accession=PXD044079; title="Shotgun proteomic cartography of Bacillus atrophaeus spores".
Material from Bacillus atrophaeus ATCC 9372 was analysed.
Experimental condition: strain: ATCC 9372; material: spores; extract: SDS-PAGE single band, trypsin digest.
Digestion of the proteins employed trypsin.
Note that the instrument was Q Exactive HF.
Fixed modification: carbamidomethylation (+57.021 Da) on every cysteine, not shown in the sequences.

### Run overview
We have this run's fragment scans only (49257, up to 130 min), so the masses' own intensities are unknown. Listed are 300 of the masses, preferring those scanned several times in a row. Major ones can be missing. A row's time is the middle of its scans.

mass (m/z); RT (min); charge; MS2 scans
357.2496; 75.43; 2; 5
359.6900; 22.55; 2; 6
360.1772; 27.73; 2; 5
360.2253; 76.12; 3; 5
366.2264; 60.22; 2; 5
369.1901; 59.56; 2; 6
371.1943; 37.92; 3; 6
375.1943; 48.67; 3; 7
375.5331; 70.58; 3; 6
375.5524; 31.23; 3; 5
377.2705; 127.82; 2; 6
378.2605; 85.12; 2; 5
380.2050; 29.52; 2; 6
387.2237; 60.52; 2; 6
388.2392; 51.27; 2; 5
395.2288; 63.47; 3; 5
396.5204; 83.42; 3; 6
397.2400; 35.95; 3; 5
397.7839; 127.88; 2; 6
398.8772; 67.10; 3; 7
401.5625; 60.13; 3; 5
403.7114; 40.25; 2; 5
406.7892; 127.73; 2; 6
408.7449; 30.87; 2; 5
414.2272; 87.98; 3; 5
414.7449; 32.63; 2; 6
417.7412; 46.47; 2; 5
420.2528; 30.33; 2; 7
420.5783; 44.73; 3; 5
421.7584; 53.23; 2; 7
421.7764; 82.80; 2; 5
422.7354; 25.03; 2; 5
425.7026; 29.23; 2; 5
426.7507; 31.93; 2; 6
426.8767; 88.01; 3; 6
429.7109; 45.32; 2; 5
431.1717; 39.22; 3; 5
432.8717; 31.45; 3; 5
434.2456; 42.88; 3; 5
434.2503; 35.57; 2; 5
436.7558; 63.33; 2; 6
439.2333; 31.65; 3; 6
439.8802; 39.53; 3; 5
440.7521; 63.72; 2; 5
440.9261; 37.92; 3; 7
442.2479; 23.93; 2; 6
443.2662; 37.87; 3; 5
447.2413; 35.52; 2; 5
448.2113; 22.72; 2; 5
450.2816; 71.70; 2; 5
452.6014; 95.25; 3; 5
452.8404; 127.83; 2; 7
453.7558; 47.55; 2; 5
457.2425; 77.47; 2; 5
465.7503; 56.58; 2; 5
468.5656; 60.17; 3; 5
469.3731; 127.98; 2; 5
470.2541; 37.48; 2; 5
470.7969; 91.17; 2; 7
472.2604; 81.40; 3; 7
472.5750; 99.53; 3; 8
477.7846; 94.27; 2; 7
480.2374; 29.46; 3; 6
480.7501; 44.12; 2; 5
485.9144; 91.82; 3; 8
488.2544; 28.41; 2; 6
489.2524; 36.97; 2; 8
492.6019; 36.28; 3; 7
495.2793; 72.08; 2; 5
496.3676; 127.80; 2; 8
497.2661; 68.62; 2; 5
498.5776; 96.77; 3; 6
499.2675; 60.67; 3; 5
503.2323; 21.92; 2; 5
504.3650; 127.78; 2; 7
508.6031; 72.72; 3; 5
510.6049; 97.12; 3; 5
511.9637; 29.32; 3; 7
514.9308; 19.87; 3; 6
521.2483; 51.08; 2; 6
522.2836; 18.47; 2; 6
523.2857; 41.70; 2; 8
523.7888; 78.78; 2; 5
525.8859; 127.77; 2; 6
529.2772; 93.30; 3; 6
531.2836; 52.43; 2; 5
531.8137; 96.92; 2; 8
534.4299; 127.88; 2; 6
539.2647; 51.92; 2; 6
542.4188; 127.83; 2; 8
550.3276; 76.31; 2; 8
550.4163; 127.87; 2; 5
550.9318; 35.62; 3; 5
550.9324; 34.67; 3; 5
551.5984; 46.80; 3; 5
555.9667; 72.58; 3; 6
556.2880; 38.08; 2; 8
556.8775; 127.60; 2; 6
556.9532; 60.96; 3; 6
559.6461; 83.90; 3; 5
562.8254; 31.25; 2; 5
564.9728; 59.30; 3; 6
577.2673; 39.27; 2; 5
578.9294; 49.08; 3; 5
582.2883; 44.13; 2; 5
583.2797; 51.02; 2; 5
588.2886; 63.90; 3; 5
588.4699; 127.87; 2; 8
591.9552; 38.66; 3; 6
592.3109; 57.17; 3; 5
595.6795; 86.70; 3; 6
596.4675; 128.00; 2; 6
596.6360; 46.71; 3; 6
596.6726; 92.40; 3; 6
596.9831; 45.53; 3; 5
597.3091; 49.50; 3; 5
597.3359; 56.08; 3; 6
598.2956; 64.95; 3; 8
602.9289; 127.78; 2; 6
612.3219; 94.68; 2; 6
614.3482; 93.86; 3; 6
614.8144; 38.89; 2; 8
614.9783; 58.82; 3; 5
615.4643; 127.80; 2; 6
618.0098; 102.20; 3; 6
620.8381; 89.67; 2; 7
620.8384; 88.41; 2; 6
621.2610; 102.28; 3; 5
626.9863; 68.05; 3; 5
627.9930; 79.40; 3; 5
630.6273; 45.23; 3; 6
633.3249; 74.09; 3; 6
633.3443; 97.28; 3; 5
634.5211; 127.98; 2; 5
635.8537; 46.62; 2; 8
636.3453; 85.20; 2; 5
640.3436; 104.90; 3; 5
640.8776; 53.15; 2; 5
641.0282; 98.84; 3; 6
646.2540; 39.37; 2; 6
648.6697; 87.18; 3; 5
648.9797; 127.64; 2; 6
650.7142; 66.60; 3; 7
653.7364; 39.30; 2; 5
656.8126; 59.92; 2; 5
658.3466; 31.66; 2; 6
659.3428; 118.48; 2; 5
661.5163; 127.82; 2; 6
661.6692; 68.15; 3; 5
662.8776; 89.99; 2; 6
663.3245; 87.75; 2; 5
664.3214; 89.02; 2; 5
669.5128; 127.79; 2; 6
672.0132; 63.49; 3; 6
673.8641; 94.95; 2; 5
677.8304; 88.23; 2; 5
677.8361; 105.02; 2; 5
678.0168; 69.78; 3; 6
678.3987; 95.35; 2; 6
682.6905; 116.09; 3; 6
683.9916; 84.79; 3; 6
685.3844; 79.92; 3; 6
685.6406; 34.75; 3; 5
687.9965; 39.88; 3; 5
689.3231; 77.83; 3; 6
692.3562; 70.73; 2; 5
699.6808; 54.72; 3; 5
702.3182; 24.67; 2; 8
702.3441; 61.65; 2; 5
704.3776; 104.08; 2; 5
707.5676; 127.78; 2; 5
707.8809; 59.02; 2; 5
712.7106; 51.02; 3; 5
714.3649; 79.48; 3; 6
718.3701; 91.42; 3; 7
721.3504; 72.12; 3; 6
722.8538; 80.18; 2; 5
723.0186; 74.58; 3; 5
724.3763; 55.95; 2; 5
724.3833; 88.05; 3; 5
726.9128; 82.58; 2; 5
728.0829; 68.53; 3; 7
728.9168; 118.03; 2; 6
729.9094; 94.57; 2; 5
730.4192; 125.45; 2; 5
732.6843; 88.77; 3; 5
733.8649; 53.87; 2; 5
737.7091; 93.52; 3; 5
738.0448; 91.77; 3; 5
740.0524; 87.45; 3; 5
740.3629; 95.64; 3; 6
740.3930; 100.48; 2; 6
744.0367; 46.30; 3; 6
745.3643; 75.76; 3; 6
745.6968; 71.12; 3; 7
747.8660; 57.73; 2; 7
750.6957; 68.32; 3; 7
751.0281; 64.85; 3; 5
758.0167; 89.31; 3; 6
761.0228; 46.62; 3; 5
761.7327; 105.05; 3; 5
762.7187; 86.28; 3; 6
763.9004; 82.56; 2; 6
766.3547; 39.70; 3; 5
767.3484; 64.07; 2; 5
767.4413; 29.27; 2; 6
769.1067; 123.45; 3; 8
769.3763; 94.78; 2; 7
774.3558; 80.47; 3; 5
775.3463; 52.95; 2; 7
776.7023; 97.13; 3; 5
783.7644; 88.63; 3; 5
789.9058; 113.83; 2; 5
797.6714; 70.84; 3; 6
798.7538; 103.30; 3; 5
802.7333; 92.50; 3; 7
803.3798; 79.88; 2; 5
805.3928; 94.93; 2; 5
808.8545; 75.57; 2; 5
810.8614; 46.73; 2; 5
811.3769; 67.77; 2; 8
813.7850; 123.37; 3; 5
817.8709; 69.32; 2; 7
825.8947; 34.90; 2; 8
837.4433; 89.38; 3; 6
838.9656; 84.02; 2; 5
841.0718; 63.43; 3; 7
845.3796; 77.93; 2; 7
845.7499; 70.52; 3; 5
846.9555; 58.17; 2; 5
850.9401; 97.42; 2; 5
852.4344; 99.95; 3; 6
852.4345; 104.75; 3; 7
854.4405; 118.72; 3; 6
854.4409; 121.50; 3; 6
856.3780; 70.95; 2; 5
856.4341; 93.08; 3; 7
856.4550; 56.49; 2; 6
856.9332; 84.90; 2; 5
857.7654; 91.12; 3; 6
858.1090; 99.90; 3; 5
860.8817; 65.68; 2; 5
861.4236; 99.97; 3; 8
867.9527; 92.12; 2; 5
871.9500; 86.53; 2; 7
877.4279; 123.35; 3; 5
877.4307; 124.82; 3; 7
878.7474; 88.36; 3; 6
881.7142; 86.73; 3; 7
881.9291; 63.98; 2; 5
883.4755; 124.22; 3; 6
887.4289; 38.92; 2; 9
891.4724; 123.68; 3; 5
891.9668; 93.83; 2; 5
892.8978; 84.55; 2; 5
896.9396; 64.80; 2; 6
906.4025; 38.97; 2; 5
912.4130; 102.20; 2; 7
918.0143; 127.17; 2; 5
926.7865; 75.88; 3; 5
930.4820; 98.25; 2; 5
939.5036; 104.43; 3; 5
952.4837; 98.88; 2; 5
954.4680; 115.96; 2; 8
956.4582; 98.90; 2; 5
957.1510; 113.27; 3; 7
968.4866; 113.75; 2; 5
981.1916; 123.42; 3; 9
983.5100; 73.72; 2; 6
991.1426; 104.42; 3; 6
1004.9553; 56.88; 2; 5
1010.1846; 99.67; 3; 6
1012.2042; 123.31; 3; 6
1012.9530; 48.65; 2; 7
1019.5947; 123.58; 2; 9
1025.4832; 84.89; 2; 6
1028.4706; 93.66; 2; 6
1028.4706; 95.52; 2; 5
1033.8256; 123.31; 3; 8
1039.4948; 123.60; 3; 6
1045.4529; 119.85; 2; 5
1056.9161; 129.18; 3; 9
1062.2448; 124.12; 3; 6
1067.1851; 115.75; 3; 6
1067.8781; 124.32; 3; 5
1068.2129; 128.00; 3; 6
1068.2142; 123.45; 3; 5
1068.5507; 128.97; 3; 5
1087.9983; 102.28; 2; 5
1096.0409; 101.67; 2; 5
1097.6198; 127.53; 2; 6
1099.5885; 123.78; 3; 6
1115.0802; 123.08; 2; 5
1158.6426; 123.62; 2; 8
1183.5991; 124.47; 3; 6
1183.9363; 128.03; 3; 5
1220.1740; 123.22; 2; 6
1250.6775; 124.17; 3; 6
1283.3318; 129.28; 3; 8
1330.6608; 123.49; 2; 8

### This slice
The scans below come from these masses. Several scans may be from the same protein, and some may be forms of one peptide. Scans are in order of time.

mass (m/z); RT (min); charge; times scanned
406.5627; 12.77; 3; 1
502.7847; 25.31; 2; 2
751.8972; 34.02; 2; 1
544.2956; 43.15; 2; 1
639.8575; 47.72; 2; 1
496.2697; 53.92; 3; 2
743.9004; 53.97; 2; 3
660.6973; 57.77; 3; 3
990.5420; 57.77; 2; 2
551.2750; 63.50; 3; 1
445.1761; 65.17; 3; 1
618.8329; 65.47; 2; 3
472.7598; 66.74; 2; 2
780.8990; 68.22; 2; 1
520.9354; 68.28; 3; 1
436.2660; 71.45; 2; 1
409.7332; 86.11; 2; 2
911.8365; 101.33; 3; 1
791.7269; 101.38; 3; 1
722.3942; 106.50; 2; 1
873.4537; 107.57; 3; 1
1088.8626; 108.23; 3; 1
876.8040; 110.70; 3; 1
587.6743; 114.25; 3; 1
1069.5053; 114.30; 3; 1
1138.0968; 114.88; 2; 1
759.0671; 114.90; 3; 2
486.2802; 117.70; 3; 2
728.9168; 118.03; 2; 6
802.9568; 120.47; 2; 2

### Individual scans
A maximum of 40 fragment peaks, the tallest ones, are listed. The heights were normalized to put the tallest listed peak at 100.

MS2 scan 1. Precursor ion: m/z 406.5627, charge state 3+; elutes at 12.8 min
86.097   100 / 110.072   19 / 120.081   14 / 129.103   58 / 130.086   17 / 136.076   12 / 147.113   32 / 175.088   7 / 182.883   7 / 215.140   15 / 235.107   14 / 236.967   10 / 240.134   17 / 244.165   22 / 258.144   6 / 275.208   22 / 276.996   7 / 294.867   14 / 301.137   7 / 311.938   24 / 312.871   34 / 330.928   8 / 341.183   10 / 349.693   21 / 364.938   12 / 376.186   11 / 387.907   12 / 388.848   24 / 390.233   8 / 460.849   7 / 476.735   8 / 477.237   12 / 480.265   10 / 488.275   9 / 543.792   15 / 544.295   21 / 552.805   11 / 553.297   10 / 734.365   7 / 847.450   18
First choice: IEKLNETDKK
Match confidence: confident, 99%
Protein: Small ribosomal subunit protein uS19 (rpsS, A0ABM5M3T6)
Peak identities:
m/z 86.097: imm(L/I)
m/z 129.103: y1-H2O
m/z 130.086: y1-NH3
m/z 147.113: y1
m/z 215.140: a2
m/z 275.208: y2
m/z 390.233: y3
m/z 488.275: y8^2+
m/z 543.792: y9-H2O^2+
m/z 734.365: y6
m/z 847.450: y7

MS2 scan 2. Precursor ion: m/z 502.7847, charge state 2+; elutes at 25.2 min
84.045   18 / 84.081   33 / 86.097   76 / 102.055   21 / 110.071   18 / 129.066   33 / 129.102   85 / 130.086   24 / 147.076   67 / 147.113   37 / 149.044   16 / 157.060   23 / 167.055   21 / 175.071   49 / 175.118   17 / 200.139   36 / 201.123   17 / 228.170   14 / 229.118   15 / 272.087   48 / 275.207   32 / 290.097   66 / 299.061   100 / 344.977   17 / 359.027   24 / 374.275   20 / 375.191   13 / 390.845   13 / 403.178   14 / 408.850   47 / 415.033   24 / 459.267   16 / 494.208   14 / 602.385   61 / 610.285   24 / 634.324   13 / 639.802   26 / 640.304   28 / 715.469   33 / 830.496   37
First choice: SSDLVEVKK
Match confidence: confident, 99%
Protein: asparaginase (BATR1942_10075, A0ABM5LYI0)
Peak identities:
m/z 84.045: imm(E-H2O)
m/z 84.081: imm(K-NH3)
m/z 86.097: imm(L/I)
m/z 102.055: imm(E)
m/z 129.102: y1-H2O
m/z 130.086: y1-NH3
m/z 147.076: a2
m/z 147.113: y1
m/z 157.060: b2-H2O
m/z 175.071: b2
m/z 201.123: int(DL-CO)
m/z 228.170: int(VK)
m/z 229.118: int(DL)
m/z 272.087: b3-H2O
m/z 275.207: y2
m/z 290.097: b3
m/z 374.275: y3
m/z 403.178: b4
m/z 459.267: y8^2+
m/z 602.385: y5
m/z 715.469: y6
m/z 830.496: y7

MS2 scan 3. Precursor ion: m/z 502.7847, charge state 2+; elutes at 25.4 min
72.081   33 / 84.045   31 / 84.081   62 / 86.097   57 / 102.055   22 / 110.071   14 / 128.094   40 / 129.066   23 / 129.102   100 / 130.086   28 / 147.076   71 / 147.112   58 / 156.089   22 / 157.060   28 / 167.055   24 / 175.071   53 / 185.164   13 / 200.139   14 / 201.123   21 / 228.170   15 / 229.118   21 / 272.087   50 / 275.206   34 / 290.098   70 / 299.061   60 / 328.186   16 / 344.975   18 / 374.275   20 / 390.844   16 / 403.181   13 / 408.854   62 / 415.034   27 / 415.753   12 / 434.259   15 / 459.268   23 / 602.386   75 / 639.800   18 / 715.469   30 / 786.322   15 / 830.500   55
The same precursor as scan 2 and at about the same time. The peaks in common include scan 2's b4, y1, y2, y3, y5, y6, y7 and y8^2+.
First choice: SSDLVEVKK
Match confidence: confident, 99%
Protein: asparaginase (BATR1942_10075, A0ABM5LYI0)
Peak identities:
m/z 72.081: imm(V)
m/z 84.045: imm(E-H2O)
m/z 84.081: imm(K-NH3)
m/z 86.097: imm(L/I)
m/z 102.055: imm(E)
m/z 129.102: y1-H2O
m/z 130.086: y1-NH3
m/z 147.076: a2
m/z 147.112: y1
m/z 157.060: b2-H2O
m/z 175.071: b2
m/z 201.123: int(DL-CO)
m/z 228.170: int(VK)
m/z 229.118: int(DL)
m/z 272.087: b3-H2O
m/z 275.206: y2
m/z 290.098: b3
m/z 328.186: int(DLV)
m/z 374.275: y3
m/z 403.181: b4
m/z 415.753: y7^2+
m/z 459.268: y8^2+
m/z 602.386: y5
m/z 715.469: y6
m/z 830.500: y7

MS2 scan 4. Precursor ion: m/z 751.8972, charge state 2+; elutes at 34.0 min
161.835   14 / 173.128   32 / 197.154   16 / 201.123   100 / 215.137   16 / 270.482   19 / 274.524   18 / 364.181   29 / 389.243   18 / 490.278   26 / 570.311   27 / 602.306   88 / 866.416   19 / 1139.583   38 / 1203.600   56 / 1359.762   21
First choice: SLVPEKM[Oxidation]EAQVQK
Match confidence: possible, 60%
Protein: Deacylase (BATR1942_10265, A0ABM5LYL4), if the peptide is right
Peak identities:
m/z 173.128: a2
m/z 201.123: b2
m/z 570.311: y10-CH4SO^2+
m/z 602.306: y10^2+
m/z 1203.600: y10

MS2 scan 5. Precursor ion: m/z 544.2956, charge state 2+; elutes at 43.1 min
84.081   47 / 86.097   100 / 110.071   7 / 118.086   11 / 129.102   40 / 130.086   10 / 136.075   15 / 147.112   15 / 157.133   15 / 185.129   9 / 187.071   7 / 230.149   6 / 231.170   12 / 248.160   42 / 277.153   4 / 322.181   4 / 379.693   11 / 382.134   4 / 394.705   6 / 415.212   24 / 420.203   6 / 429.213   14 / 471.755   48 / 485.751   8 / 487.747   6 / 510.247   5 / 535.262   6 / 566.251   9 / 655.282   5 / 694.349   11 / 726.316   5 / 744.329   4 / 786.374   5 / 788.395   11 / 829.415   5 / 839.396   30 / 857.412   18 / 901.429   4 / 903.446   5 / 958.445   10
First choice: IADHEKYIV
Match confidence: confident, 99%
Protein: Acyl-CoA dehydrogenase (BATR1942_02810, A0ABM5LUK9)
Peak identities:
m/z 84.081: imm(K-NH3)
m/z 86.097: imm(L/I)
m/z 110.071: imm(H)
m/z 118.086: y1
m/z 136.075: imm(Y)
m/z 157.133: a2
m/z 185.129: b2
m/z 187.071: int(AD)
m/z 231.170: y2
m/z 277.153: int(YI)
m/z 382.134: int(DHE)
m/z 420.203: b7-H2O^2+
m/z 429.213: b7^2+
m/z 485.751: b8^2+
m/z 487.747: y8^2+
m/z 566.251: b5
m/z 694.349: b6
m/z 829.415: a7
m/z 839.396: b7-H2O
m/z 857.412: b7
m/z 903.446: y7

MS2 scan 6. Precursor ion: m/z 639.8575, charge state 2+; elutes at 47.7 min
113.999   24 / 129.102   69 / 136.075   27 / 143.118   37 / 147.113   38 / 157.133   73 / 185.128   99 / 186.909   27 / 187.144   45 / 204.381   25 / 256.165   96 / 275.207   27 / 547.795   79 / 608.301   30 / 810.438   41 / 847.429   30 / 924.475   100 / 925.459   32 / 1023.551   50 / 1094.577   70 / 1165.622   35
First choice: IAAVNSFSVDKK
Match confidence: confident, 99%
Protein: YjlD (BATR1942_03810, A0ABM5LV40)
Peak identities:
m/z 129.102: y1-H2O
m/z 147.113: y1
m/z 157.133: a2
m/z 185.128: b2
m/z 256.165: b3
m/z 275.207: y2
m/z 547.795: y10^2+
m/z 810.438: y7
m/z 924.475: y8
m/z 1023.551: y9
m/z 1094.577: y10
m/z 1165.622: y11

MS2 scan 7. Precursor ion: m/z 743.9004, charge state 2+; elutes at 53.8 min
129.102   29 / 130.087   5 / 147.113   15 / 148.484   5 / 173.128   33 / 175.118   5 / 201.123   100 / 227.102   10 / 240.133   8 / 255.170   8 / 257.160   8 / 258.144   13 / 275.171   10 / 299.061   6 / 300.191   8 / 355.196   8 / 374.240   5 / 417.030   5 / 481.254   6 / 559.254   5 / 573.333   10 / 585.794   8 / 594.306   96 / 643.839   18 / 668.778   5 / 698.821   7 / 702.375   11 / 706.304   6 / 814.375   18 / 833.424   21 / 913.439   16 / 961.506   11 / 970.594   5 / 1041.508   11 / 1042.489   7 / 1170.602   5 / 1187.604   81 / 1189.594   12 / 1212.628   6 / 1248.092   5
First choice: SLVPEKMEAQVQK
Match confidence: confident, 99%
Protein: Deacylase (BATR1942_10265, A0ABM5LYL4)
Peak identities:
m/z 129.102: y1-H2O
m/z 130.087: y1-NH3
m/z 147.113: y1
m/z 173.128: a2
m/z 201.123: b2
m/z 227.102: int(PE)
m/z 257.160: y2-H2O
m/z 258.144: y2-NH3
m/z 275.171: y2
m/z 300.191: b3
m/z 355.196: int(PEK)
m/z 374.240: y3
m/z 481.254: y8^2+
m/z 573.333: y5
m/z 585.794: y10-NH3^2+
m/z 594.306: y10^2+
m/z 643.839: y11^2+
m/z 702.375: y6
m/z 833.424: y7
m/z 961.506: y8
m/z 1187.604: y10
m/z 1212.628: b11

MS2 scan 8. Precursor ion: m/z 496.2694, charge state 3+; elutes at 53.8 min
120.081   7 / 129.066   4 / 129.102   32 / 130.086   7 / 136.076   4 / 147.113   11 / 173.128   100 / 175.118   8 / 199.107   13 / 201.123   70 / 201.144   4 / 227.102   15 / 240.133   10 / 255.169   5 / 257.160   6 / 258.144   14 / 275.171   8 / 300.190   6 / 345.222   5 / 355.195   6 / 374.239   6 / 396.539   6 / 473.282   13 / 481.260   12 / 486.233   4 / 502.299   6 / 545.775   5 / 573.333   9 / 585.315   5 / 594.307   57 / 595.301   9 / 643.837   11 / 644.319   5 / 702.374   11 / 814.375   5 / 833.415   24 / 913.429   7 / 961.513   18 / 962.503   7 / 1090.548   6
Same neutral mass as scan 7, in a different charge state and at about the same time. The peaks in common include that scan's y3, y5, y6, y7, y8, y8^2+, y10^2+ and y11^2+.
First choice: SLVPEKMEAQVQK
Match confidence: confident, 99%
Protein: Deacylase (BATR1942_10265, A0ABM5LYL4)
Peak identities:
m/z 129.102: y1-H2O
m/z 130.086: y1-NH3
m/z 147.113: y1
m/z 173.128: a2
m/z 199.107: int(PE-CO)
m/z 201.123: b2
m/z 227.102: int(PE)
m/z 257.160: y2-H2O
m/z 258.144: y2-NH3
m/z 275.171: y2
m/z 300.190: b3
m/z 355.195: int(PEK)
m/z 374.239: y3
m/z 396.539: y10^3+
m/z 481.260: y8^2+
m/z 502.299: y4
m/z 545.775: y9^2+
m/z 573.333: y5
m/z 594.307: y10^2+
m/z 643.837: y11^2+
m/z 702.374: y6
m/z 833.415: y7
m/z 961.513: y8
m/z 1090.548: y9

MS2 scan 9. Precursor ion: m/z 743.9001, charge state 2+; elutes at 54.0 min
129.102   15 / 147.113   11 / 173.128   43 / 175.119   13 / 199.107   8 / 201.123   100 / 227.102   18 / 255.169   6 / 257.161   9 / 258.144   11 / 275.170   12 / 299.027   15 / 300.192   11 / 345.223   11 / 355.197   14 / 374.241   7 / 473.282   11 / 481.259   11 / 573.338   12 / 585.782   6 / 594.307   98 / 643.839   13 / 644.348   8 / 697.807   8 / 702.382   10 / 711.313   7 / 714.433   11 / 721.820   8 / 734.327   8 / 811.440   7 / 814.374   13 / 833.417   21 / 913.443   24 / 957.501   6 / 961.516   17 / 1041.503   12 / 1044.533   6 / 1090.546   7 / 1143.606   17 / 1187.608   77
Same precursor as scan 7 and at about the same time. The peaks in common include that scan's y5, y6, y7, y8, y8^2+, y10, y10^2+ and y11^2+.
First choice: SLVPEKMEAQVQK
Match confidence: confident, 99%
Protein: Deacylase (BATR1942_10265, A0ABM5LYL4)
Peak identities:
m/z 129.102: y1-H2O
m/z 147.113: y1
m/z 173.128: a2
m/z 199.107: int(PE-CO)
m/z 201.123: b2
m/z 227.102: int(PE)
m/z 257.161: y2-H2O
m/z 258.144: y2-NH3
m/z 275.170: y2
m/z 300.192: b3
m/z 355.197: int(PEK)
m/z 374.241: y3
m/z 481.259: y8^2+
m/z 573.338: y5
m/z 594.307: y10^2+
m/z 643.839: y11^2+
m/z 702.382: y6
m/z 833.417: y7
m/z 961.516: y8
m/z 1090.546: y9
m/z 1187.608: y10

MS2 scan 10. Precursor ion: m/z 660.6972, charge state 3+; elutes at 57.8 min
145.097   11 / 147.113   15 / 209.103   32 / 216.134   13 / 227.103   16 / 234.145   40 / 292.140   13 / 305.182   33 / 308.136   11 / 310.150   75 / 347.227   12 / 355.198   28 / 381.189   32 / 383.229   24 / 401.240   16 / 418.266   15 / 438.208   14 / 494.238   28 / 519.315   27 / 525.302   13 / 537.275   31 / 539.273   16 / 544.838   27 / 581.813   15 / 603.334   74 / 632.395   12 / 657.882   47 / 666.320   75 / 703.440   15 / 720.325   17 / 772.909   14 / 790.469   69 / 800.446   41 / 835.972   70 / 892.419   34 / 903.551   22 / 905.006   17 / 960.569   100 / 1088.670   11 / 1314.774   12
First choice: TAHAGVEPEKGISAITIASK
Match confidence: confident, 99%
Protein: Deacylase (BATR1942_10265, A0ABM5LYL4)
Peak identities:
m/z 145.097: a2
m/z 147.113: y1
m/z 209.103: int(AH)
m/z 216.134: y2-H2O
m/z 227.103: int(EP)
m/z 234.145: y2
m/z 292.140: b3-H2O
m/z 305.182: y3
m/z 310.150: b3
m/z 355.198: int(PEK)
m/z 381.189: b4
m/z 401.240: y4-NH3
m/z 418.266: y4
m/z 438.208: b5
m/z 519.315: y5
m/z 525.302: int(PEKGI)
m/z 537.275: b6
m/z 539.273: b11^2+
m/z 544.838: y11^2+
m/z 603.334: y18^3+
m/z 632.395: y6
m/z 657.882: y13^2+
m/z 666.320: b7
m/z 703.440: y7
m/z 772.909: b16-H2O^2+
m/z 790.469: y8
m/z 800.446: y16^2+
m/z 835.972: y17^2+
m/z 892.419: b9
m/z 903.551: y9
m/z 960.569: y10
m/z 1088.670: y11
m/z 1314.774: y13

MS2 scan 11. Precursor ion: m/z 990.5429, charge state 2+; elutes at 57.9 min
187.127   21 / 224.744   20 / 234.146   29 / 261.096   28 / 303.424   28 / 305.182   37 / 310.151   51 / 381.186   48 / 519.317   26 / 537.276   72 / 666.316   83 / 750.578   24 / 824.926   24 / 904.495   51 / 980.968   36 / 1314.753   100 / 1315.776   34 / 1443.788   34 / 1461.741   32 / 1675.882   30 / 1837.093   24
The same neutral mass as scan 10, at another charge and at about the same time. Shared peaks include that scan's b3, b4, b6, b7, y2, y3, y5 and y13.
First choice: TAHAGVEPEKGISAITIASK
Match confidence: probable, 90%
Protein: Deacylase (BATR1942_10265, A0ABM5LYL4)
Peak identities:
m/z 234.146: y2
m/z 305.182: y3
m/z 310.151: b3
m/z 381.186: b4
m/z 519.317: y5
m/z 537.276: b6
m/z 666.316: b7
m/z 904.495: y18^2+
m/z 1314.753: y13
m/z 1443.788: y14
m/z 1461.741: b15
m/z 1675.882: b17

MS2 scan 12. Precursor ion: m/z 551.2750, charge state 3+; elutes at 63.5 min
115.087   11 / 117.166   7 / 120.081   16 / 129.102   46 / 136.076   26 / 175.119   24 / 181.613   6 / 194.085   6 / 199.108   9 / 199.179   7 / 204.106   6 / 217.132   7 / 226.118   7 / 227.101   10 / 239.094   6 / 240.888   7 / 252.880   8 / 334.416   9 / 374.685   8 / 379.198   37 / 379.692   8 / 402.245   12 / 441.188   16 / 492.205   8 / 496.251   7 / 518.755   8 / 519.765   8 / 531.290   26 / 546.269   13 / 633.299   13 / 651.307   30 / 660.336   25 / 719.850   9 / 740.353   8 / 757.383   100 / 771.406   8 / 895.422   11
First choice: TGNKYSPFPEELNR
Match confidence: confident, 99%
Protein: UDP-N-acetylglucosamine 2-epimerase (non-hydrolyzing) (BATR1942_15730, A0ABM5M1R5)
Peak identities:
m/z 120.081: imm(F)
m/z 136.076: imm(Y)
m/z 175.119: y1
m/z 199.108: int(PE-CO)
m/z 227.101: int(PE)
m/z 374.685: b7^2+
m/z 379.198: y6^2+
m/z 402.245: y3
m/z 531.290: y4
m/z 546.269: b5-H2O
m/z 633.299: b6-H2O
m/z 651.307: b6
m/z 660.336: y5
m/z 740.353: y6-NH3
m/z 757.383: y6
m/z 895.422: b8

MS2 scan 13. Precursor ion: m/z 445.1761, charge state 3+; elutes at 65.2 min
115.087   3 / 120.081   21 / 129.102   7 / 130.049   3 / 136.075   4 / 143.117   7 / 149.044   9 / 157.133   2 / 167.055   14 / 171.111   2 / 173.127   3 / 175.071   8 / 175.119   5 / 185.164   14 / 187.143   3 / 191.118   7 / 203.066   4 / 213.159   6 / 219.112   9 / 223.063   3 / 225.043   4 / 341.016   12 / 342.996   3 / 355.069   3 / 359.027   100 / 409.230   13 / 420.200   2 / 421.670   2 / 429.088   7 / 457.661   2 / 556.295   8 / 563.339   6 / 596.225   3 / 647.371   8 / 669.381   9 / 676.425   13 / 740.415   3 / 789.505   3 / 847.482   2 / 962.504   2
First choice: AAFEEAAADMGGR + a calcium ion in place of two protons (+37.947 Da) (site open)
Match confidence: unlikely, 35%
Protein: Deacylase (BATR1942_10265, A0ABM5LYL4), if the peptide is right
Peak identities:
m/z 115.087: a2
m/z 120.081: imm(F)
m/z 175.119: y1
m/z 420.200: y4
m/z 596.225: y11^2+

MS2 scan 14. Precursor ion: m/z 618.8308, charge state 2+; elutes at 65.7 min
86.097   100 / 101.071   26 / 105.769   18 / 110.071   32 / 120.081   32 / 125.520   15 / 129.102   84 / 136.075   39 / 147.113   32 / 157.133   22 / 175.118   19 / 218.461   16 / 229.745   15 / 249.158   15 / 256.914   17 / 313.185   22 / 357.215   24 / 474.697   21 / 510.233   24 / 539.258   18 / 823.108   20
First choice: unidentified

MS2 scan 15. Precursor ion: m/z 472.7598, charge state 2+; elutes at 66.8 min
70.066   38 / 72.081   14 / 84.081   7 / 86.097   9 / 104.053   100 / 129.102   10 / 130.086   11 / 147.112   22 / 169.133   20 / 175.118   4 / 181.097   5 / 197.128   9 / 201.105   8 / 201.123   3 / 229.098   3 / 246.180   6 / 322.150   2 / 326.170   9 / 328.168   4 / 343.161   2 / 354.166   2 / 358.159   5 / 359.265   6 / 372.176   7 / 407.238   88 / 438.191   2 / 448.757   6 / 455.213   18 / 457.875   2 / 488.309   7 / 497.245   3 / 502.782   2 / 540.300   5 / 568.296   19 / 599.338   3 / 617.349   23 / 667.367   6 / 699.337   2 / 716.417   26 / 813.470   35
First choice: MPVEELVK
Match confidence: confident, 99%
Protein: Deacylase (BATR1942_10265, A0ABM5LYL4)
Peak identities:
m/z 70.066: imm(P)
m/z 72.081: imm(V)
m/z 84.081: imm(K-NH3)
m/z 86.097: imm(L/I)
m/z 104.053: imm(M)
m/z 129.102: y1-H2O
m/z 130.086: y1-NH3
m/z 147.112: y1
m/z 169.133: int(PV-CO)
m/z 197.128: int(PV)
m/z 201.105: a2
m/z 229.098: b2
m/z 246.180: y2
m/z 326.170: int(PVE)
m/z 328.168: b3
m/z 354.166: int(EEL-H2O)
m/z 358.159: int(VEE)
m/z 359.265: y3
m/z 372.176: int(EEL)
m/z 407.238: y7^2+
m/z 455.213: int(PVEE)
m/z 488.309: y4
m/z 568.296: int(PVEEL)
m/z 599.338: y5-H2O
m/z 617.349: y5
m/z 667.367: int(PVEELV)
m/z 699.337: b6
m/z 716.417: y6
m/z 813.470: y7

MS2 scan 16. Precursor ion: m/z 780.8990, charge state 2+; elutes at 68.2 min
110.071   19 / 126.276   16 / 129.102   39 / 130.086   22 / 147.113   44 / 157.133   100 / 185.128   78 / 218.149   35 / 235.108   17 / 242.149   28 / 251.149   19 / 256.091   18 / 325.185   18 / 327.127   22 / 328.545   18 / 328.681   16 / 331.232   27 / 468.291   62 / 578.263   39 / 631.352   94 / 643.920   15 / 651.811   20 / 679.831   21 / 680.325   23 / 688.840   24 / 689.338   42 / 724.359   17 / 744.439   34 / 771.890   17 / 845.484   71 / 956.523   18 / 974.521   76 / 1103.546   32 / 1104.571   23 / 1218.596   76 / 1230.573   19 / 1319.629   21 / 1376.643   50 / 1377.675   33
First choice: LAGTDEETIYHLAK
Match confidence: confident, 99%
Protein: UDP-N-acetylglucosamine 2-epimerase (non-hydrolyzing) (BATR1942_15730, A0ABM5M1R5)
Peak identities:
m/z 110.071: imm(H)
m/z 129.102: y1-H2O
m/z 130.086: y1-NH3
m/z 147.113: y1
m/z 157.133: a2
m/z 185.128: b2
m/z 218.149: y2
m/z 242.149: b3
m/z 251.149: int(HL)
m/z 325.185: b4-H2O
m/z 331.232: y3
m/z 468.291: y4
m/z 631.352: y5
m/z 651.811: y11-NH3^2+
m/z 679.831: y12-H2O^2+
m/z 680.325: y12-NH3^2+
m/z 688.840: y12^2+
m/z 724.359: y13^2+
m/z 744.439: y6
m/z 771.890: precursor-H2O^2+
m/z 845.484: y7
m/z 956.523: y8-H2O
m/z 974.521: y8
m/z 1218.596: y10
m/z 1230.573: b11
m/z 1319.629: y11
m/z 1376.643: y12

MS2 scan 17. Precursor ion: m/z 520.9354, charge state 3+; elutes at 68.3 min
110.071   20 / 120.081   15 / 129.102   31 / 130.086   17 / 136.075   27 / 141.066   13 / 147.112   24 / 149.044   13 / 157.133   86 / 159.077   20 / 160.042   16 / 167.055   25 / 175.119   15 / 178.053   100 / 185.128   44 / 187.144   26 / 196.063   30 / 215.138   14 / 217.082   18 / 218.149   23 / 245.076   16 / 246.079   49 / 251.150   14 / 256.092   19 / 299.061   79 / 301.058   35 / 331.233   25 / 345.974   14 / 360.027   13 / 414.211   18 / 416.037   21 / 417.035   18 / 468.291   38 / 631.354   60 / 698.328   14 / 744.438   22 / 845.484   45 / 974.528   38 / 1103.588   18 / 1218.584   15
The same neutral mass as scan 16, in a different charge state and at about the same time. Shared peaks include that scan's y1, y2, y3, y4, y5, y6, y7 and y8.
First choice: LAGTDEETIYHLAK
Match confidence: confident, 99%
Protein: UDP-N-acetylglucosamine 2-epimerase (non-hydrolyzing) (BATR1942_15730, A0ABM5M1R5)
Peak identities:
m/z 110.071: imm(H)
m/z 129.102: y1-H2O
m/z 130.086: y1-NH3
m/z 136.075: imm(Y)
m/z 141.066: int(GT-H2O)
m/z 147.112: y1
m/z 157.133: a2
m/z 159.077: int(GT)
m/z 185.128: b2
m/z 187.144: int(TI-CO)
m/z 215.138: int(TI)
m/z 217.082: int(TD)
m/z 218.149: y2
m/z 245.076: int(DE)
m/z 251.150: int(HL)
m/z 331.233: y3
m/z 414.211: int(IYH)
m/z 468.291: y4
m/z 631.354: y5
m/z 744.438: y6
m/z 845.484: y7
m/z 974.528: y8

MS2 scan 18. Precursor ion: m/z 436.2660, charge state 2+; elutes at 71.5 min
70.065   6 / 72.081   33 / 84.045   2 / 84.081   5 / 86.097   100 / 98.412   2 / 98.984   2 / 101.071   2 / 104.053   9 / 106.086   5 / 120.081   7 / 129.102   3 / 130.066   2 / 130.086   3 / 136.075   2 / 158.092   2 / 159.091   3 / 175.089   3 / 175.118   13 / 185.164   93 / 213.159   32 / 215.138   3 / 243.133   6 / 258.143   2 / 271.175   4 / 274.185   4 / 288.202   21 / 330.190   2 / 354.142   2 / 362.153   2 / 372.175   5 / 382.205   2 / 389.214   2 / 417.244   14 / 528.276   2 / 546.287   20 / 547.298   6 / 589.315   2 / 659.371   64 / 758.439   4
First choice: LVLEEIR
Match confidence: confident, 99%
Protein: Acyl-CoA dehydrogenase (BATR1942_02810, A0ABM5LUK9)
Peak identities:
m/z 72.081: imm(V)
m/z 84.045: imm(E-H2O)
m/z 86.097: imm(L/I)
m/z 158.092: y1-NH3
m/z 175.118: y1
m/z 185.164: a2
m/z 213.159: b2
m/z 215.138: int(LE-CO)
m/z 243.133: int(LE)
m/z 271.175: y2-NH3
m/z 288.202: y2
m/z 330.190: y5^2+
m/z 372.175: int(LEE)
m/z 417.244: y3
m/z 528.276: y4-H2O
m/z 546.287: y4
m/z 659.371: y5
m/z 758.439: y6

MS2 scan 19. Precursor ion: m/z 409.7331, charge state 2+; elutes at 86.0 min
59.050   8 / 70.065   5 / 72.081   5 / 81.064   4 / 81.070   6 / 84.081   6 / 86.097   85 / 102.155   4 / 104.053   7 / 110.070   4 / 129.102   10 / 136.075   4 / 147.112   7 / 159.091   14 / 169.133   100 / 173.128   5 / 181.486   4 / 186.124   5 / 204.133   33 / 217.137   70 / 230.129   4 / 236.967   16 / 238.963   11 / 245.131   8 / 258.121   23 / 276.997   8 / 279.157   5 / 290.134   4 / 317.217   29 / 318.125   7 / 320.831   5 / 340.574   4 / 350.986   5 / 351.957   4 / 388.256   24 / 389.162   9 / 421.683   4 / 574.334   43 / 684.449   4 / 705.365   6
First choice: LMWALGK
Match confidence: confident, 99%
Protein: asparaginase (BATR1942_10075, A0ABM5LYI0)
Peak identities:
m/z 84.081: imm(K-NH3)
m/z 86.097: imm(L/I)
m/z 104.053: imm(M)
m/z 129.102: y1-H2O
m/z 147.112: y1
m/z 159.091: imm(W)
m/z 186.124: y2-H2O
m/z 204.133: y2
m/z 217.137: a2
m/z 230.129: int(WA-CO)
m/z 245.131: b2
m/z 258.121: int(WA)
m/z 279.157: y5-NH3^2+
m/z 290.134: int(MW-CO)
m/z 317.217: y3
m/z 318.125: int(MW)
m/z 388.256: y4
m/z 389.162: int(MWA)
m/z 574.334: y5

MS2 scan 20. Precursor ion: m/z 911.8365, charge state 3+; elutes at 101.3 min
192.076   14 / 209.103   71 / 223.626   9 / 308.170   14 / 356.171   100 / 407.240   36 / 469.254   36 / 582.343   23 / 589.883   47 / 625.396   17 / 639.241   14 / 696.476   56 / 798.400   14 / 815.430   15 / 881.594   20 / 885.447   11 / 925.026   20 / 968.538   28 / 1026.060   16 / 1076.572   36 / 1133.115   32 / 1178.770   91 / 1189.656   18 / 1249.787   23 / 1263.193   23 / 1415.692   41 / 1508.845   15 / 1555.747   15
First choice: AHFILTDSGGVQEEAPSLGKPVLVLR
Match confidence: probable, 90%
Protein: UDP-N-acetylglucosamine 2-epimerase (non-hydrolyzing) (BATR1942_15730, A0ABM5M1R5)
Peak identities:
m/z 209.103: b2
m/z 356.171: b3
m/z 469.254: b4
m/z 582.343: b5
m/z 589.883: y11^2+
m/z 625.396: y12^2+
m/z 696.476: y6
m/z 798.400: b7
m/z 881.594: y8
m/z 885.447: b8
m/z 925.026: y18^2+
m/z 968.538: y19^2+
m/z 1026.060: y20^2+
m/z 1076.572: y21^2+
m/z 1133.115: y22^2+
m/z 1178.770: y11
m/z 1189.656: y23^2+
m/z 1249.787: y12
m/z 1263.193: y24^2+
m/z 1555.747: b15

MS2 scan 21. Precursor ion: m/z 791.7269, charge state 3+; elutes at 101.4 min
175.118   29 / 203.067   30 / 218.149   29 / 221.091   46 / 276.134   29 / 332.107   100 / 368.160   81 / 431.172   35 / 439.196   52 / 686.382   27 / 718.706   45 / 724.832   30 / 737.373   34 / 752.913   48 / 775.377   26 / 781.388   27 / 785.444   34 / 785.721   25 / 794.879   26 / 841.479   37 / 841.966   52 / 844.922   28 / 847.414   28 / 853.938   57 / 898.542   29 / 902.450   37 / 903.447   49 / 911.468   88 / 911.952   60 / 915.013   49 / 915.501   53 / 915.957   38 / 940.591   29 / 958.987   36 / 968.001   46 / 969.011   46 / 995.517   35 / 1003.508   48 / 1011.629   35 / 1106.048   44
First choice: YGFALDSDGKVGNIIVAAPTQAK, carrying a calcium ion in place of two protons (+37.947 Da) at an undetermined site
Match confidence: possible, 40%
Protein: Deacylase (BATR1942_10265, A0ABM5LYL4), if the peptide is right
Peak identities:
m/z 203.067: int(DS)
m/z 218.149: y2
m/z 221.091: b2
m/z 276.134: int(GFA)
m/z 368.160: b3
m/z 439.196: b4
m/z 686.382: y7
m/z 737.373: y22^3+
m/z 785.444: y8
m/z 785.721: precursor-H2O^3+
m/z 794.879: b15^2+
m/z 844.922: y17-H2O^2+
m/z 853.938: y17^2+
m/z 898.542: y9
m/z 902.450: y18-H2O^2+
m/z 911.468: y18^2+
m/z 958.987: y19-H2O^2+
m/z 968.001: y19^2+
m/z 1003.508: y20^2+
m/z 1011.629: y10

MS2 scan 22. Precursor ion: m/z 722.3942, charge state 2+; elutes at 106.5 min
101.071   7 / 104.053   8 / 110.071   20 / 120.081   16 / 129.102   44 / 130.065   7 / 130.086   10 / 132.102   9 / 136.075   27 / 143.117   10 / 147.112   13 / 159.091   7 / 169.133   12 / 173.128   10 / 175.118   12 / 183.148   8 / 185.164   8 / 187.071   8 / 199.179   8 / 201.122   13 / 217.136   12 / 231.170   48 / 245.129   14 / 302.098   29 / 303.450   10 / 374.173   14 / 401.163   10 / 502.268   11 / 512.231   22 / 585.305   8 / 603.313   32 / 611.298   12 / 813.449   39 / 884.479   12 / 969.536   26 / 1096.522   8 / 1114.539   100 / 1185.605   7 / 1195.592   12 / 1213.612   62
First choice: KIMETPIADDVVL
Match confidence: confident, 99%
Protein: asparaginase (BATR1942_10075, A0ABM5LYI0)
Peak identities:
m/z 104.053: imm(M)
m/z 132.102: y1
m/z 187.071: int(AD)
m/z 217.136: int(IM-CO)
m/z 231.170: y2
m/z 245.129: int(IM)
m/z 302.098: int(ADD)
m/z 374.173: int(IME)
m/z 401.163: int(ADDV)
m/z 502.268: b4
m/z 512.231: int(PIADD)
m/z 585.305: b5-H2O
m/z 603.313: b5
m/z 611.298: int(PIADDV)
m/z 813.449: b7
m/z 884.479: b8
m/z 1096.522: b10-H2O
m/z 1114.539: b10
m/z 1195.592: b11-H2O
m/z 1213.612: b11

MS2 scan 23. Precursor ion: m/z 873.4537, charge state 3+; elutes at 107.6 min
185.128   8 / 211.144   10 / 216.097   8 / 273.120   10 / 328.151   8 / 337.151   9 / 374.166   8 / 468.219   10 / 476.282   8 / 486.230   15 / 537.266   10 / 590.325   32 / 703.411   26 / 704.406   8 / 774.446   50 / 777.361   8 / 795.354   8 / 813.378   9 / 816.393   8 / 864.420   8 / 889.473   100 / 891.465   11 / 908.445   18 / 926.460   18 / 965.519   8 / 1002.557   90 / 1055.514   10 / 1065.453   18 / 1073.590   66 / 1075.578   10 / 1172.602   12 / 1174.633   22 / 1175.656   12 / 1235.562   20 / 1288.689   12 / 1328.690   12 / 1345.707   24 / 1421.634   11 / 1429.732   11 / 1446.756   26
First choice: ENKNPETIFVTGNTAIDALNTTVR
Match confidence: confident, 99%
Protein: UDP-N-acetylglucosamine 2-epimerase (non-hydrolyzing) (BATR1942_15730, A0ABM5M1R5)
Peak identities:
m/z 185.128: int(AI)
m/z 216.097: a2
m/z 273.120: int(TGN)
m/z 328.151: int(PET)
m/z 374.166: int(TGNT)
m/z 468.219: b4-H2O
m/z 476.282: y4
m/z 486.230: b4
m/z 537.266: b9^2+
m/z 590.325: y5
m/z 703.411: y6
m/z 774.446: y7
m/z 813.378: b7
m/z 889.473: y8
m/z 908.445: b8-H2O
m/z 926.460: b8
m/z 1002.557: y9
m/z 1055.514: b9-H2O
m/z 1073.590: y10
m/z 1172.602: b10
m/z 1174.633: y11
m/z 1288.689: y12
m/z 1328.690: y13-NH3
m/z 1345.707: y13
m/z 1429.732: y14-NH3
m/z 1446.756: y14

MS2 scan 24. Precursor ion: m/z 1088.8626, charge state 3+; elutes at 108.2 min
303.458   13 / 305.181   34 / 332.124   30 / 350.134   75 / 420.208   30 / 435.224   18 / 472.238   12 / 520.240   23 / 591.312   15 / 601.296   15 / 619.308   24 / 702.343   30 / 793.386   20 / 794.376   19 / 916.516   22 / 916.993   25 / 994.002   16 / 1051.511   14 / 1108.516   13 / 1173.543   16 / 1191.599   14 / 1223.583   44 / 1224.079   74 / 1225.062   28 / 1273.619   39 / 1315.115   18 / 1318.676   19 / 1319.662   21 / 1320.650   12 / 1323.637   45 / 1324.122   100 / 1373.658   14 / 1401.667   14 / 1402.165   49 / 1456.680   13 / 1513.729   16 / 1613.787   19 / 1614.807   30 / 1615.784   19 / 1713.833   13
First choice: FSDLGVTVTEDDTTAVTGHGAGNLICTLNGTK
Match confidence: probable, 90%
Protein: Deacylase (BATR1942_10265, A0ABM5LYL4)
Peak identities:
m/z 305.181: y3
m/z 332.124: b3-H2O
m/z 350.134: b3
m/z 520.240: b5
m/z 591.312: a6
m/z 601.296: b6-H2O
m/z 619.308: b6
m/z 702.343: b7-H2O
m/z 793.386: y7
m/z 1108.516: y22^2+
m/z 1223.583: y24^2+
m/z 1224.079: y24^2+ M+1
m/z 1315.115: y26-NH3^2+
m/z 1318.676: y13
m/z 1323.637: y26^2+
m/z 1401.667: y28^2+
m/z 1613.787: y16

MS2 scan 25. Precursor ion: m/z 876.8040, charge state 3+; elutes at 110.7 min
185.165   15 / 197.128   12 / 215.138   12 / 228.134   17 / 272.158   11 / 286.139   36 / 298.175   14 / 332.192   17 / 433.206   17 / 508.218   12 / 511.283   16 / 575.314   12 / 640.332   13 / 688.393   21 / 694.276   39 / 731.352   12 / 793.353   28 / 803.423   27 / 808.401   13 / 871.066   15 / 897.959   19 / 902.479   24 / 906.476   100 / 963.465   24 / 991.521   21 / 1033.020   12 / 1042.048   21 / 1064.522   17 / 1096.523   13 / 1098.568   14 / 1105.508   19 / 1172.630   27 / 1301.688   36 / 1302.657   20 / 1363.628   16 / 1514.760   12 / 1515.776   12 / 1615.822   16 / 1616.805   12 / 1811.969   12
First choice: GVEFLTGLPVTNVEGNVVDLKDGQK
Match confidence: confident, 99%
Protein: YjlD (BATR1942_03810, A0ABM5LV40)
Peak identities:
m/z 197.128: int(PV)
m/z 215.138: int(LT)
m/z 272.158: int(LTG)
m/z 286.139: b3
m/z 298.175: int(PVT)
m/z 332.192: y3
m/z 433.206: b4
m/z 511.283: int(PVTNV)
m/z 575.314: y5
m/z 640.332: int(PVTNVE)
m/z 688.393: y6
m/z 803.423: y7
m/z 897.959: y17-NH3^2+
m/z 902.479: y8
m/z 906.476: y17^2+
m/z 991.521: y19^2+
m/z 1042.048: y20^2+
m/z 1098.568: y10-NH3
m/z 1172.630: y11
m/z 1301.688: y12
m/z 1514.760: y14
m/z 1515.776: y14 M+1
m/z 1615.822: y15
m/z 1811.969: y17

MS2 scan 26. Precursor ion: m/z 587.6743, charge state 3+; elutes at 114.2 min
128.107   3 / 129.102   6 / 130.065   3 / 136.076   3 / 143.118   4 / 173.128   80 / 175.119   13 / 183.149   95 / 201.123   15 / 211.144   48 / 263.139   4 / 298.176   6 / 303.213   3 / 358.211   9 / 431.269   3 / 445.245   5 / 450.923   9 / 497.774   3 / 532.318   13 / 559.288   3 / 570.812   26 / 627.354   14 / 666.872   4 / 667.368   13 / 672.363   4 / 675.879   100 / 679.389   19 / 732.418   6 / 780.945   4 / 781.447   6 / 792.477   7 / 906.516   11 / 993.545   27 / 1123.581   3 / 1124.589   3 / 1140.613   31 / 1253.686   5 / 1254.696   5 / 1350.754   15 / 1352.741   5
First choice: SLPLPLFSNLFTQKR
Match confidence: confident, 99%
Protein: Acyl-CoA dehydrogenase (BATR1942_02810, A0ABM5LUK9)
Peak identities:
m/z 173.128: a2
m/z 175.119: y1
m/z 183.149: int(LP-CO)
m/z 201.123: b2
m/z 211.144: int(LP)
m/z 298.176: b3
m/z 303.213: y2
m/z 358.211: int(PLF)
m/z 431.269: y3
m/z 445.245: y7-NH3^2+
m/z 532.318: y4
m/z 559.288: int(PLFSN)
m/z 570.812: y9^2+
m/z 627.354: y10^2+
m/z 666.872: y11-H2O^2+
m/z 667.368: y11-NH3^2+
m/z 675.879: y11^2+
m/z 679.389: y5
m/z 732.418: y12^2+
m/z 780.945: y13^2+
m/z 781.447: y13^2+ M+1
m/z 792.477: y6
m/z 906.516: y7
m/z 993.545: y8
m/z 1123.581: y9-NH3
m/z 1124.589: y9-NH3 M+1
m/z 1140.613: y9
m/z 1253.686: y10
m/z 1254.696: y10 M+1
m/z 1350.754: y11

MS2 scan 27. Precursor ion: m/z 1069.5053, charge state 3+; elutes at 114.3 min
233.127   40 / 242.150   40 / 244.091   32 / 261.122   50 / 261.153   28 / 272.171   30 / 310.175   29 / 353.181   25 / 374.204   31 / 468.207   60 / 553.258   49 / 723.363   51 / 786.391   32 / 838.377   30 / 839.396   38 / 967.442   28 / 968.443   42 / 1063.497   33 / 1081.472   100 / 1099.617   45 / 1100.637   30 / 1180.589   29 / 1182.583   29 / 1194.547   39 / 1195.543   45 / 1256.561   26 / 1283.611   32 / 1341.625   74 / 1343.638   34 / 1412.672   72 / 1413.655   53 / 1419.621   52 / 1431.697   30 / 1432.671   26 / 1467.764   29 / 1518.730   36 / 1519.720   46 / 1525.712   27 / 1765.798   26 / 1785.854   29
First choice: TKSYDAFESINYPYIAFINEDGIEYNK with an M+2 precursor
Match confidence: probable, 90%
Protein: asparaginase (BATR1942_10075, A0ABM5LYI0)
Peak identities:
m/z 261.153: y2
m/z 353.181: y6-H2O^2+
m/z 374.204: int(PYI)
m/z 553.258: y4
m/z 723.363: y6
m/z 838.377: y7
m/z 967.442: y8
m/z 968.443: y8 M+1
m/z 1081.472: y9
m/z 1194.547: y10
m/z 1195.543: y10 M+1
m/z 1256.561: b11
m/z 1341.625: y11
m/z 1412.672: y12
m/z 1419.621: b12
m/z 1785.854: y15

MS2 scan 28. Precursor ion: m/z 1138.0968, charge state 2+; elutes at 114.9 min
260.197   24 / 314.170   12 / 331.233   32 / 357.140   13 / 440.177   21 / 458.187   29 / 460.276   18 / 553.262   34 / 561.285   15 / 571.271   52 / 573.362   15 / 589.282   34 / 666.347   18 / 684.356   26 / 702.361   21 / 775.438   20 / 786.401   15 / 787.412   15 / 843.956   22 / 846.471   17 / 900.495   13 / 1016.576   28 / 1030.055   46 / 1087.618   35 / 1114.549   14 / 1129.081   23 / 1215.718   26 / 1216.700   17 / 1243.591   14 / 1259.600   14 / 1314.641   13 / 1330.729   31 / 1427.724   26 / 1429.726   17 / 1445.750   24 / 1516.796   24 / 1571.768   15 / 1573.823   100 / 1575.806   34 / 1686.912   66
First choice: TDGTTILGADDKAGLAAMLEAIK
Match confidence: confident, 99%
Protein: Deacylase (BATR1942_10265, A0ABM5LYL4)
Peak identities:
m/z 260.197: y2
m/z 314.170: int(LEA)
m/z 331.233: y3
m/z 357.140: b4-H2O
m/z 458.187: b5-H2O
m/z 460.276: y4
m/z 561.285: a6
m/z 571.271: b6-H2O
m/z 573.362: y5
m/z 589.282: b6
m/z 684.356: b7-H2O
m/z 702.361: b7
m/z 775.438: y7
m/z 786.401: b17^2+
m/z 787.412: y16^2+
m/z 843.956: y17^2+
m/z 846.471: y8
m/z 900.495: y18^2+
m/z 1016.576: y10
m/z 1030.055: y21^2+
m/z 1087.618: y11
m/z 1129.081: precursor-H2O^2+
m/z 1215.718: y12
m/z 1259.600: b13
m/z 1330.729: y13
m/z 1429.726: b15
m/z 1445.750: y14
m/z 1516.796: y15
m/z 1571.768: b17
m/z 1573.823: y16
m/z 1686.912: y17

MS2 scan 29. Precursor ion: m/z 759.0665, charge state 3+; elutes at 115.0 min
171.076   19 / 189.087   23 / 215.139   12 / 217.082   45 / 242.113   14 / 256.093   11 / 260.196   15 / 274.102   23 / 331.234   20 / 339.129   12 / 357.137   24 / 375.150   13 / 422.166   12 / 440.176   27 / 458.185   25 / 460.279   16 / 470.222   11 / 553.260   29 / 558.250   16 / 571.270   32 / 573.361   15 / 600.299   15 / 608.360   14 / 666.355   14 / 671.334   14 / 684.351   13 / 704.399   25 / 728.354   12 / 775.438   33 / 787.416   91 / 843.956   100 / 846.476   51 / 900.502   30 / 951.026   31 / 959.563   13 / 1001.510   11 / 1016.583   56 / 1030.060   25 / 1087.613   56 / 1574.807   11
Same neutral mass as scan 28, at another charge and at about the same time. Shared peaks include scan 28's y7, y8, y10, y11, y16^2+, y17^2+, y18^2+ and y21^2+.
First choice: TDGTTILGADDKAGLAAMLEAIK
Match confidence: confident, 99%
Protein: Deacylase (BATR1942_10265, A0ABM5LYL4)
Peak identities:
m/z 189.087: a2
m/z 215.139: int(TI)
m/z 217.082: b2
m/z 256.093: b3-H2O
m/z 260.196: y2
m/z 274.102: b3
m/z 331.234: y3
m/z 357.137: b4-H2O
m/z 375.150: b4
m/z 458.185: b5-H2O
m/z 460.279: y4
m/z 571.270: b6-H2O
m/z 573.361: y5
m/z 608.360: y12^2+
m/z 684.351: b7-H2O
m/z 704.399: y6
m/z 775.438: y7
m/z 787.416: y16^2+
m/z 843.956: y17^2+
m/z 846.476: y8
m/z 900.502: y18^2+
m/z 951.026: y19^2+
m/z 959.563: y9
m/z 1016.583: y10
m/z 1030.060: y21^2+
m/z 1087.613: y11

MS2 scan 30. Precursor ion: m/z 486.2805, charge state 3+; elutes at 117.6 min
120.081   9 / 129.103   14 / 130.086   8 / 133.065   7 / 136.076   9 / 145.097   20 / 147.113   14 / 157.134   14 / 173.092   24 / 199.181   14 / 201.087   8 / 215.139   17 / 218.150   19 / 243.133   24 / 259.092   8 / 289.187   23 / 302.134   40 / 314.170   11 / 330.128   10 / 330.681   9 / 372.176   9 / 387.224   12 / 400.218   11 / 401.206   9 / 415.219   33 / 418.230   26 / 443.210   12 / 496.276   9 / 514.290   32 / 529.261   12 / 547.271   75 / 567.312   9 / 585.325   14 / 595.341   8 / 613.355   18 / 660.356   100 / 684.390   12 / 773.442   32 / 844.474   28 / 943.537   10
First choice: TAEIVVAIIEEAAK
Match confidence: confident, 99%
Protein: Deacylase (BATR1942_10265, A0ABM5LYL4)
Peak identities:
m/z 129.103: y1-H2O
m/z 130.086: y1-NH3
m/z 145.097: y3^2+
m/z 147.113: y1
m/z 173.092: b2
m/z 201.087: int(AE)
m/z 215.139: int(EI-CO)
m/z 218.150: y2
m/z 243.133: int(EI)
m/z 259.092: int(EE)
m/z 289.187: y3
m/z 302.134: b3
m/z 314.170: int(AEI)
m/z 330.128: int(EEA)
m/z 330.681: y6^2+
m/z 372.176: int(IEE)
m/z 387.224: y7^2+
m/z 400.218: y4-H2O
m/z 401.206: y4-NH3
m/z 415.219: b4
m/z 418.230: y4
m/z 443.210: int(IEEA)
m/z 496.276: b5-H2O
m/z 514.290: b5
m/z 529.261: y5-H2O
m/z 547.271: y5
m/z 595.341: b6-H2O
m/z 613.355: b6
m/z 660.356: y6
m/z 684.390: b7
m/z 773.442: y7
m/z 844.474: y8
m/z 943.537: y9

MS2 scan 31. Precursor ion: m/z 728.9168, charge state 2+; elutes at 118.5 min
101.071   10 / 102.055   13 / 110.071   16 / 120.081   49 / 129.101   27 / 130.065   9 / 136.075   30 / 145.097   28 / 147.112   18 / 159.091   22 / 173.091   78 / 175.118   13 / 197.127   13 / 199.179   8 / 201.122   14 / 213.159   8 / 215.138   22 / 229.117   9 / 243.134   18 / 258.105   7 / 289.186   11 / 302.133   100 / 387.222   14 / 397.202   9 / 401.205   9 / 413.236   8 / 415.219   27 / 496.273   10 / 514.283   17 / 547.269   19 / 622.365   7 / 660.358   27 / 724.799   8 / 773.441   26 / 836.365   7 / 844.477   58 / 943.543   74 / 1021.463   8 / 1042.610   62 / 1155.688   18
The same neutral mass as scan 30, at another charge. The peaks in common include scan 30's y1, y3, y5, y6, y7, y7^2+, y8 and y9.
First choice: TAEIVVAIIEEAAK
Match confidence: confident, 99%
Protein: Deacylase (BATR1942_10265, A0ABM5LYL4)
Peak identities:
m/z 102.055: imm(E)
m/z 129.101: y1-H2O
m/z 145.097: a2
m/z 147.112: y1
m/z 173.091: b2
m/z 201.122: y2-NH3
m/z 213.159: int(IV)
m/z 215.138: int(EI-CO)
m/z 243.134: int(EI)
m/z 289.186: y3
m/z 302.133: b3
m/z 387.222: y7^2+
m/z 397.202: b4-H2O
m/z 401.205: y4-NH3
m/z 413.236: int(AEIV)
m/z 415.219: b4
m/z 496.273: b5-H2O
m/z 514.283: b5
m/z 547.269: y5
m/z 660.358: y6
m/z 773.441: y7
m/z 844.477: y8
m/z 943.543: y9
m/z 1042.610: y10
m/z 1155.688: y11

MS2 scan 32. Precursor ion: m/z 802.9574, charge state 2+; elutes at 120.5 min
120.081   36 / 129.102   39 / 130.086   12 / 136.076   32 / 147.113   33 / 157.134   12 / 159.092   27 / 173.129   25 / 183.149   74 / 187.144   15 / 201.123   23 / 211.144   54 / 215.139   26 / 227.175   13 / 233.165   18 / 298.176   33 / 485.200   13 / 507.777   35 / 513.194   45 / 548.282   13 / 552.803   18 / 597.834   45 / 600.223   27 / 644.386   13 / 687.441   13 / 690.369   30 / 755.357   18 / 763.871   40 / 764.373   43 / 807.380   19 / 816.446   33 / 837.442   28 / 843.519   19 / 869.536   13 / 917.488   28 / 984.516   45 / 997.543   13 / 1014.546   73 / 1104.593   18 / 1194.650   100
Against scan 26, this peptide measures about 156.10 Da lighter. Recurring here: that scan's b2 and b3. Moved by the same mass, divided by the ion's charge: that scan's y2 to 147.113 (y1 here), y8 to 837.442 (y7 here), y9 to 984.516 (y8 here), y11 to 1194.650 (y10 here), y11^2+ to 597.834 (y10^2+ here).
First choice: SLPLPLFSNLFTQK
Match confidence: probable, 90%
Protein: Acyl-CoA dehydrogenase (BATR1942_02810, A0ABM5LUK9)
Peak identities:
m/z 120.081: imm(F)
m/z 129.102: y1-H2O
m/z 130.086: y1-NH3
m/z 147.113: y1
m/z 173.129: a2
m/z 201.123: b2
m/z 298.176: b3
m/z 597.834: y10^2+
m/z 837.442: y7
m/z 984.516: y8
m/z 1194.650: y10

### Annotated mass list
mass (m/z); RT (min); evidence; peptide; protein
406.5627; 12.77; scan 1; IEKLNETDKK; rpsS
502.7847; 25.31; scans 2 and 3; SSDLVEVKK; asparaginase (A0ABM5LYI0)
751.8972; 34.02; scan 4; SLVPEKM[Oxidation]EAQVQK (uncertain); Deacylase (A0ABM5LYL4), if the peptide is right
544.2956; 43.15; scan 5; IADHEKYIV; Acyl-CoA dehydrogenase (A0ABM5LUK9)
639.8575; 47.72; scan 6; IAAVNSFSVDKK; YjlD (A0ABM5LV40)
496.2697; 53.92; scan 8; SLVPEKMEAQVQK; Deacylase (A0ABM5LYL4)
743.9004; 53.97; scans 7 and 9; SLVPEKMEAQVQK; Deacylase (A0ABM5LYL4)
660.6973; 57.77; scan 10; TAHAGVEPEKGISAITIASK; Deacylase (A0ABM5LYL4)
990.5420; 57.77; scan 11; TAHAGVEPEKGISAITIASK; Deacylase (A0ABM5LYL4)
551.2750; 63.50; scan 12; TGNKYSPFPEELNR; UDP-N-acetylglucosamine 2-epimerase (non-hydrolyzing) (A0ABM5M1R5)
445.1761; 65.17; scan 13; AAFEEAAADMGGR plus a calcium ion in place of two protons (+37.947 Da), site not determined (only a guess); Deacylase (A0ABM5LYL4), if the peptide is right
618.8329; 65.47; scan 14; unassigned; -
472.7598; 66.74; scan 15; MPVEELVK; Deacylase (A0ABM5LYL4)
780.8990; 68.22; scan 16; LAGTDEETIYHLAK; UDP-N-acetylglucosamine 2-epimerase (non-hydrolyzing) (A0ABM5M1R5)
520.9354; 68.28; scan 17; LAGTDEETIYHLAK; UDP-N-acetylglucosamine 2-epimerase (non-hydrolyzing) (A0ABM5M1R5)
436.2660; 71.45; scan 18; LVLEEIR; Acyl-CoA dehydrogenase (A0ABM5LUK9)
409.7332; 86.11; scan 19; LMWALGK; asparaginase (A0ABM5LYI0)
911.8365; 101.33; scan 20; AHFILTDSGGVQEEAPSLGKPVLVLR; UDP-N-acetylglucosamine 2-epimerase (non-hydrolyzing) (A0ABM5M1R5)
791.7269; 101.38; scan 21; YGFALDSDGKVGNIIVAAPTQAK with a calcium ion in place of two protons (+37.947 Da) (unlocalised) (only a guess); Deacylase (A0ABM5LYL4), if the peptide is right
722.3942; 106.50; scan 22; KIMETPIADDVVL; asparaginase (A0ABM5LYI0)
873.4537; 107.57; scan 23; ENKNPETIFVTGNTAIDALNTTVR; UDP-N-acetylglucosamine 2-epimerase (non-hydrolyzing) (A0ABM5M1R5)
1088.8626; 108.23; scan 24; FSDLGVTVTEDDTTAVTGHGAGNLICTLNGTK; Deacylase (A0ABM5LYL4)
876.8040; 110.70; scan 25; GVEFLTGLPVTNVEGNVVDLKDGQK; YjlD (A0ABM5LV40)
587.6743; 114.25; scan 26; SLPLPLFSNLFTQKR; Acyl-CoA dehydrogenase (A0ABM5LUK9)
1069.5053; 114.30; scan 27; TKSYDAFESINYPYIAFINEDGIEYNK with an M+2 precursor; asparaginase (A0ABM5LYI0)
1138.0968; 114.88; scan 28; TDGTTILGADDKAGLAAMLEAIK; Deacylase (A0ABM5LYL4)
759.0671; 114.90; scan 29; TDGTTILGADDKAGLAAMLEAIK; Deacylase (A0ABM5LYL4)
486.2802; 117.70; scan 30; TAEIVVAIIEEAAK; Deacylase (A0ABM5LYL4)
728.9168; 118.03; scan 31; TAEIVVAIIEEAAK; Deacylase (A0ABM5LYL4)
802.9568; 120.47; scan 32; SLPLPLFSNLFTQK; Acyl-CoA dehydrogenase (A0ABM5LUK9)

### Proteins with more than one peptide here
- Scans 2, 3, 19, 22 and 27: 4 peptides of asparaginase (BATR1942_10075, A0ABM5LYI0). These scans cover residues 159-185 and 301-328 of its 328 residues.
- Scans 5, 18, 26 and 32: 4 peptides of Acyl-CoA dehydrogenase (BATR1942_02810, A0ABM5LUK9). These scans cover residues 536-557 and 563-571 of its 571 residues.
- Scans 6 and 25: 2 peptides of YjlD (BATR1942_03810, A0ABM5LV40). These scans cover residues 77-88 and 222-246 of its 392 residues.
- Scans 7, 8, 9, 10, 11, 15, 24, 28, 29, 30 and 31: 6 peptides of Deacylase (BATR1942_10265, A0ABM5LYL4). These scans cover residues 35-66, 97-119, 189-208, 250-262 and 350-371 of its 371 residues. Scans 4, 13 and 21 may belong here too.
- Scans 12, 16, 17, 20 and 23: 4 peptides of UDP-N-acetylglucosamine 2-epimerase (non-hydrolyzing) (BATR1942_15730, A0ABM5M1R5). These scans cover residues 125-138, 162-185, 277-302 and 318-331 of its 380 residues.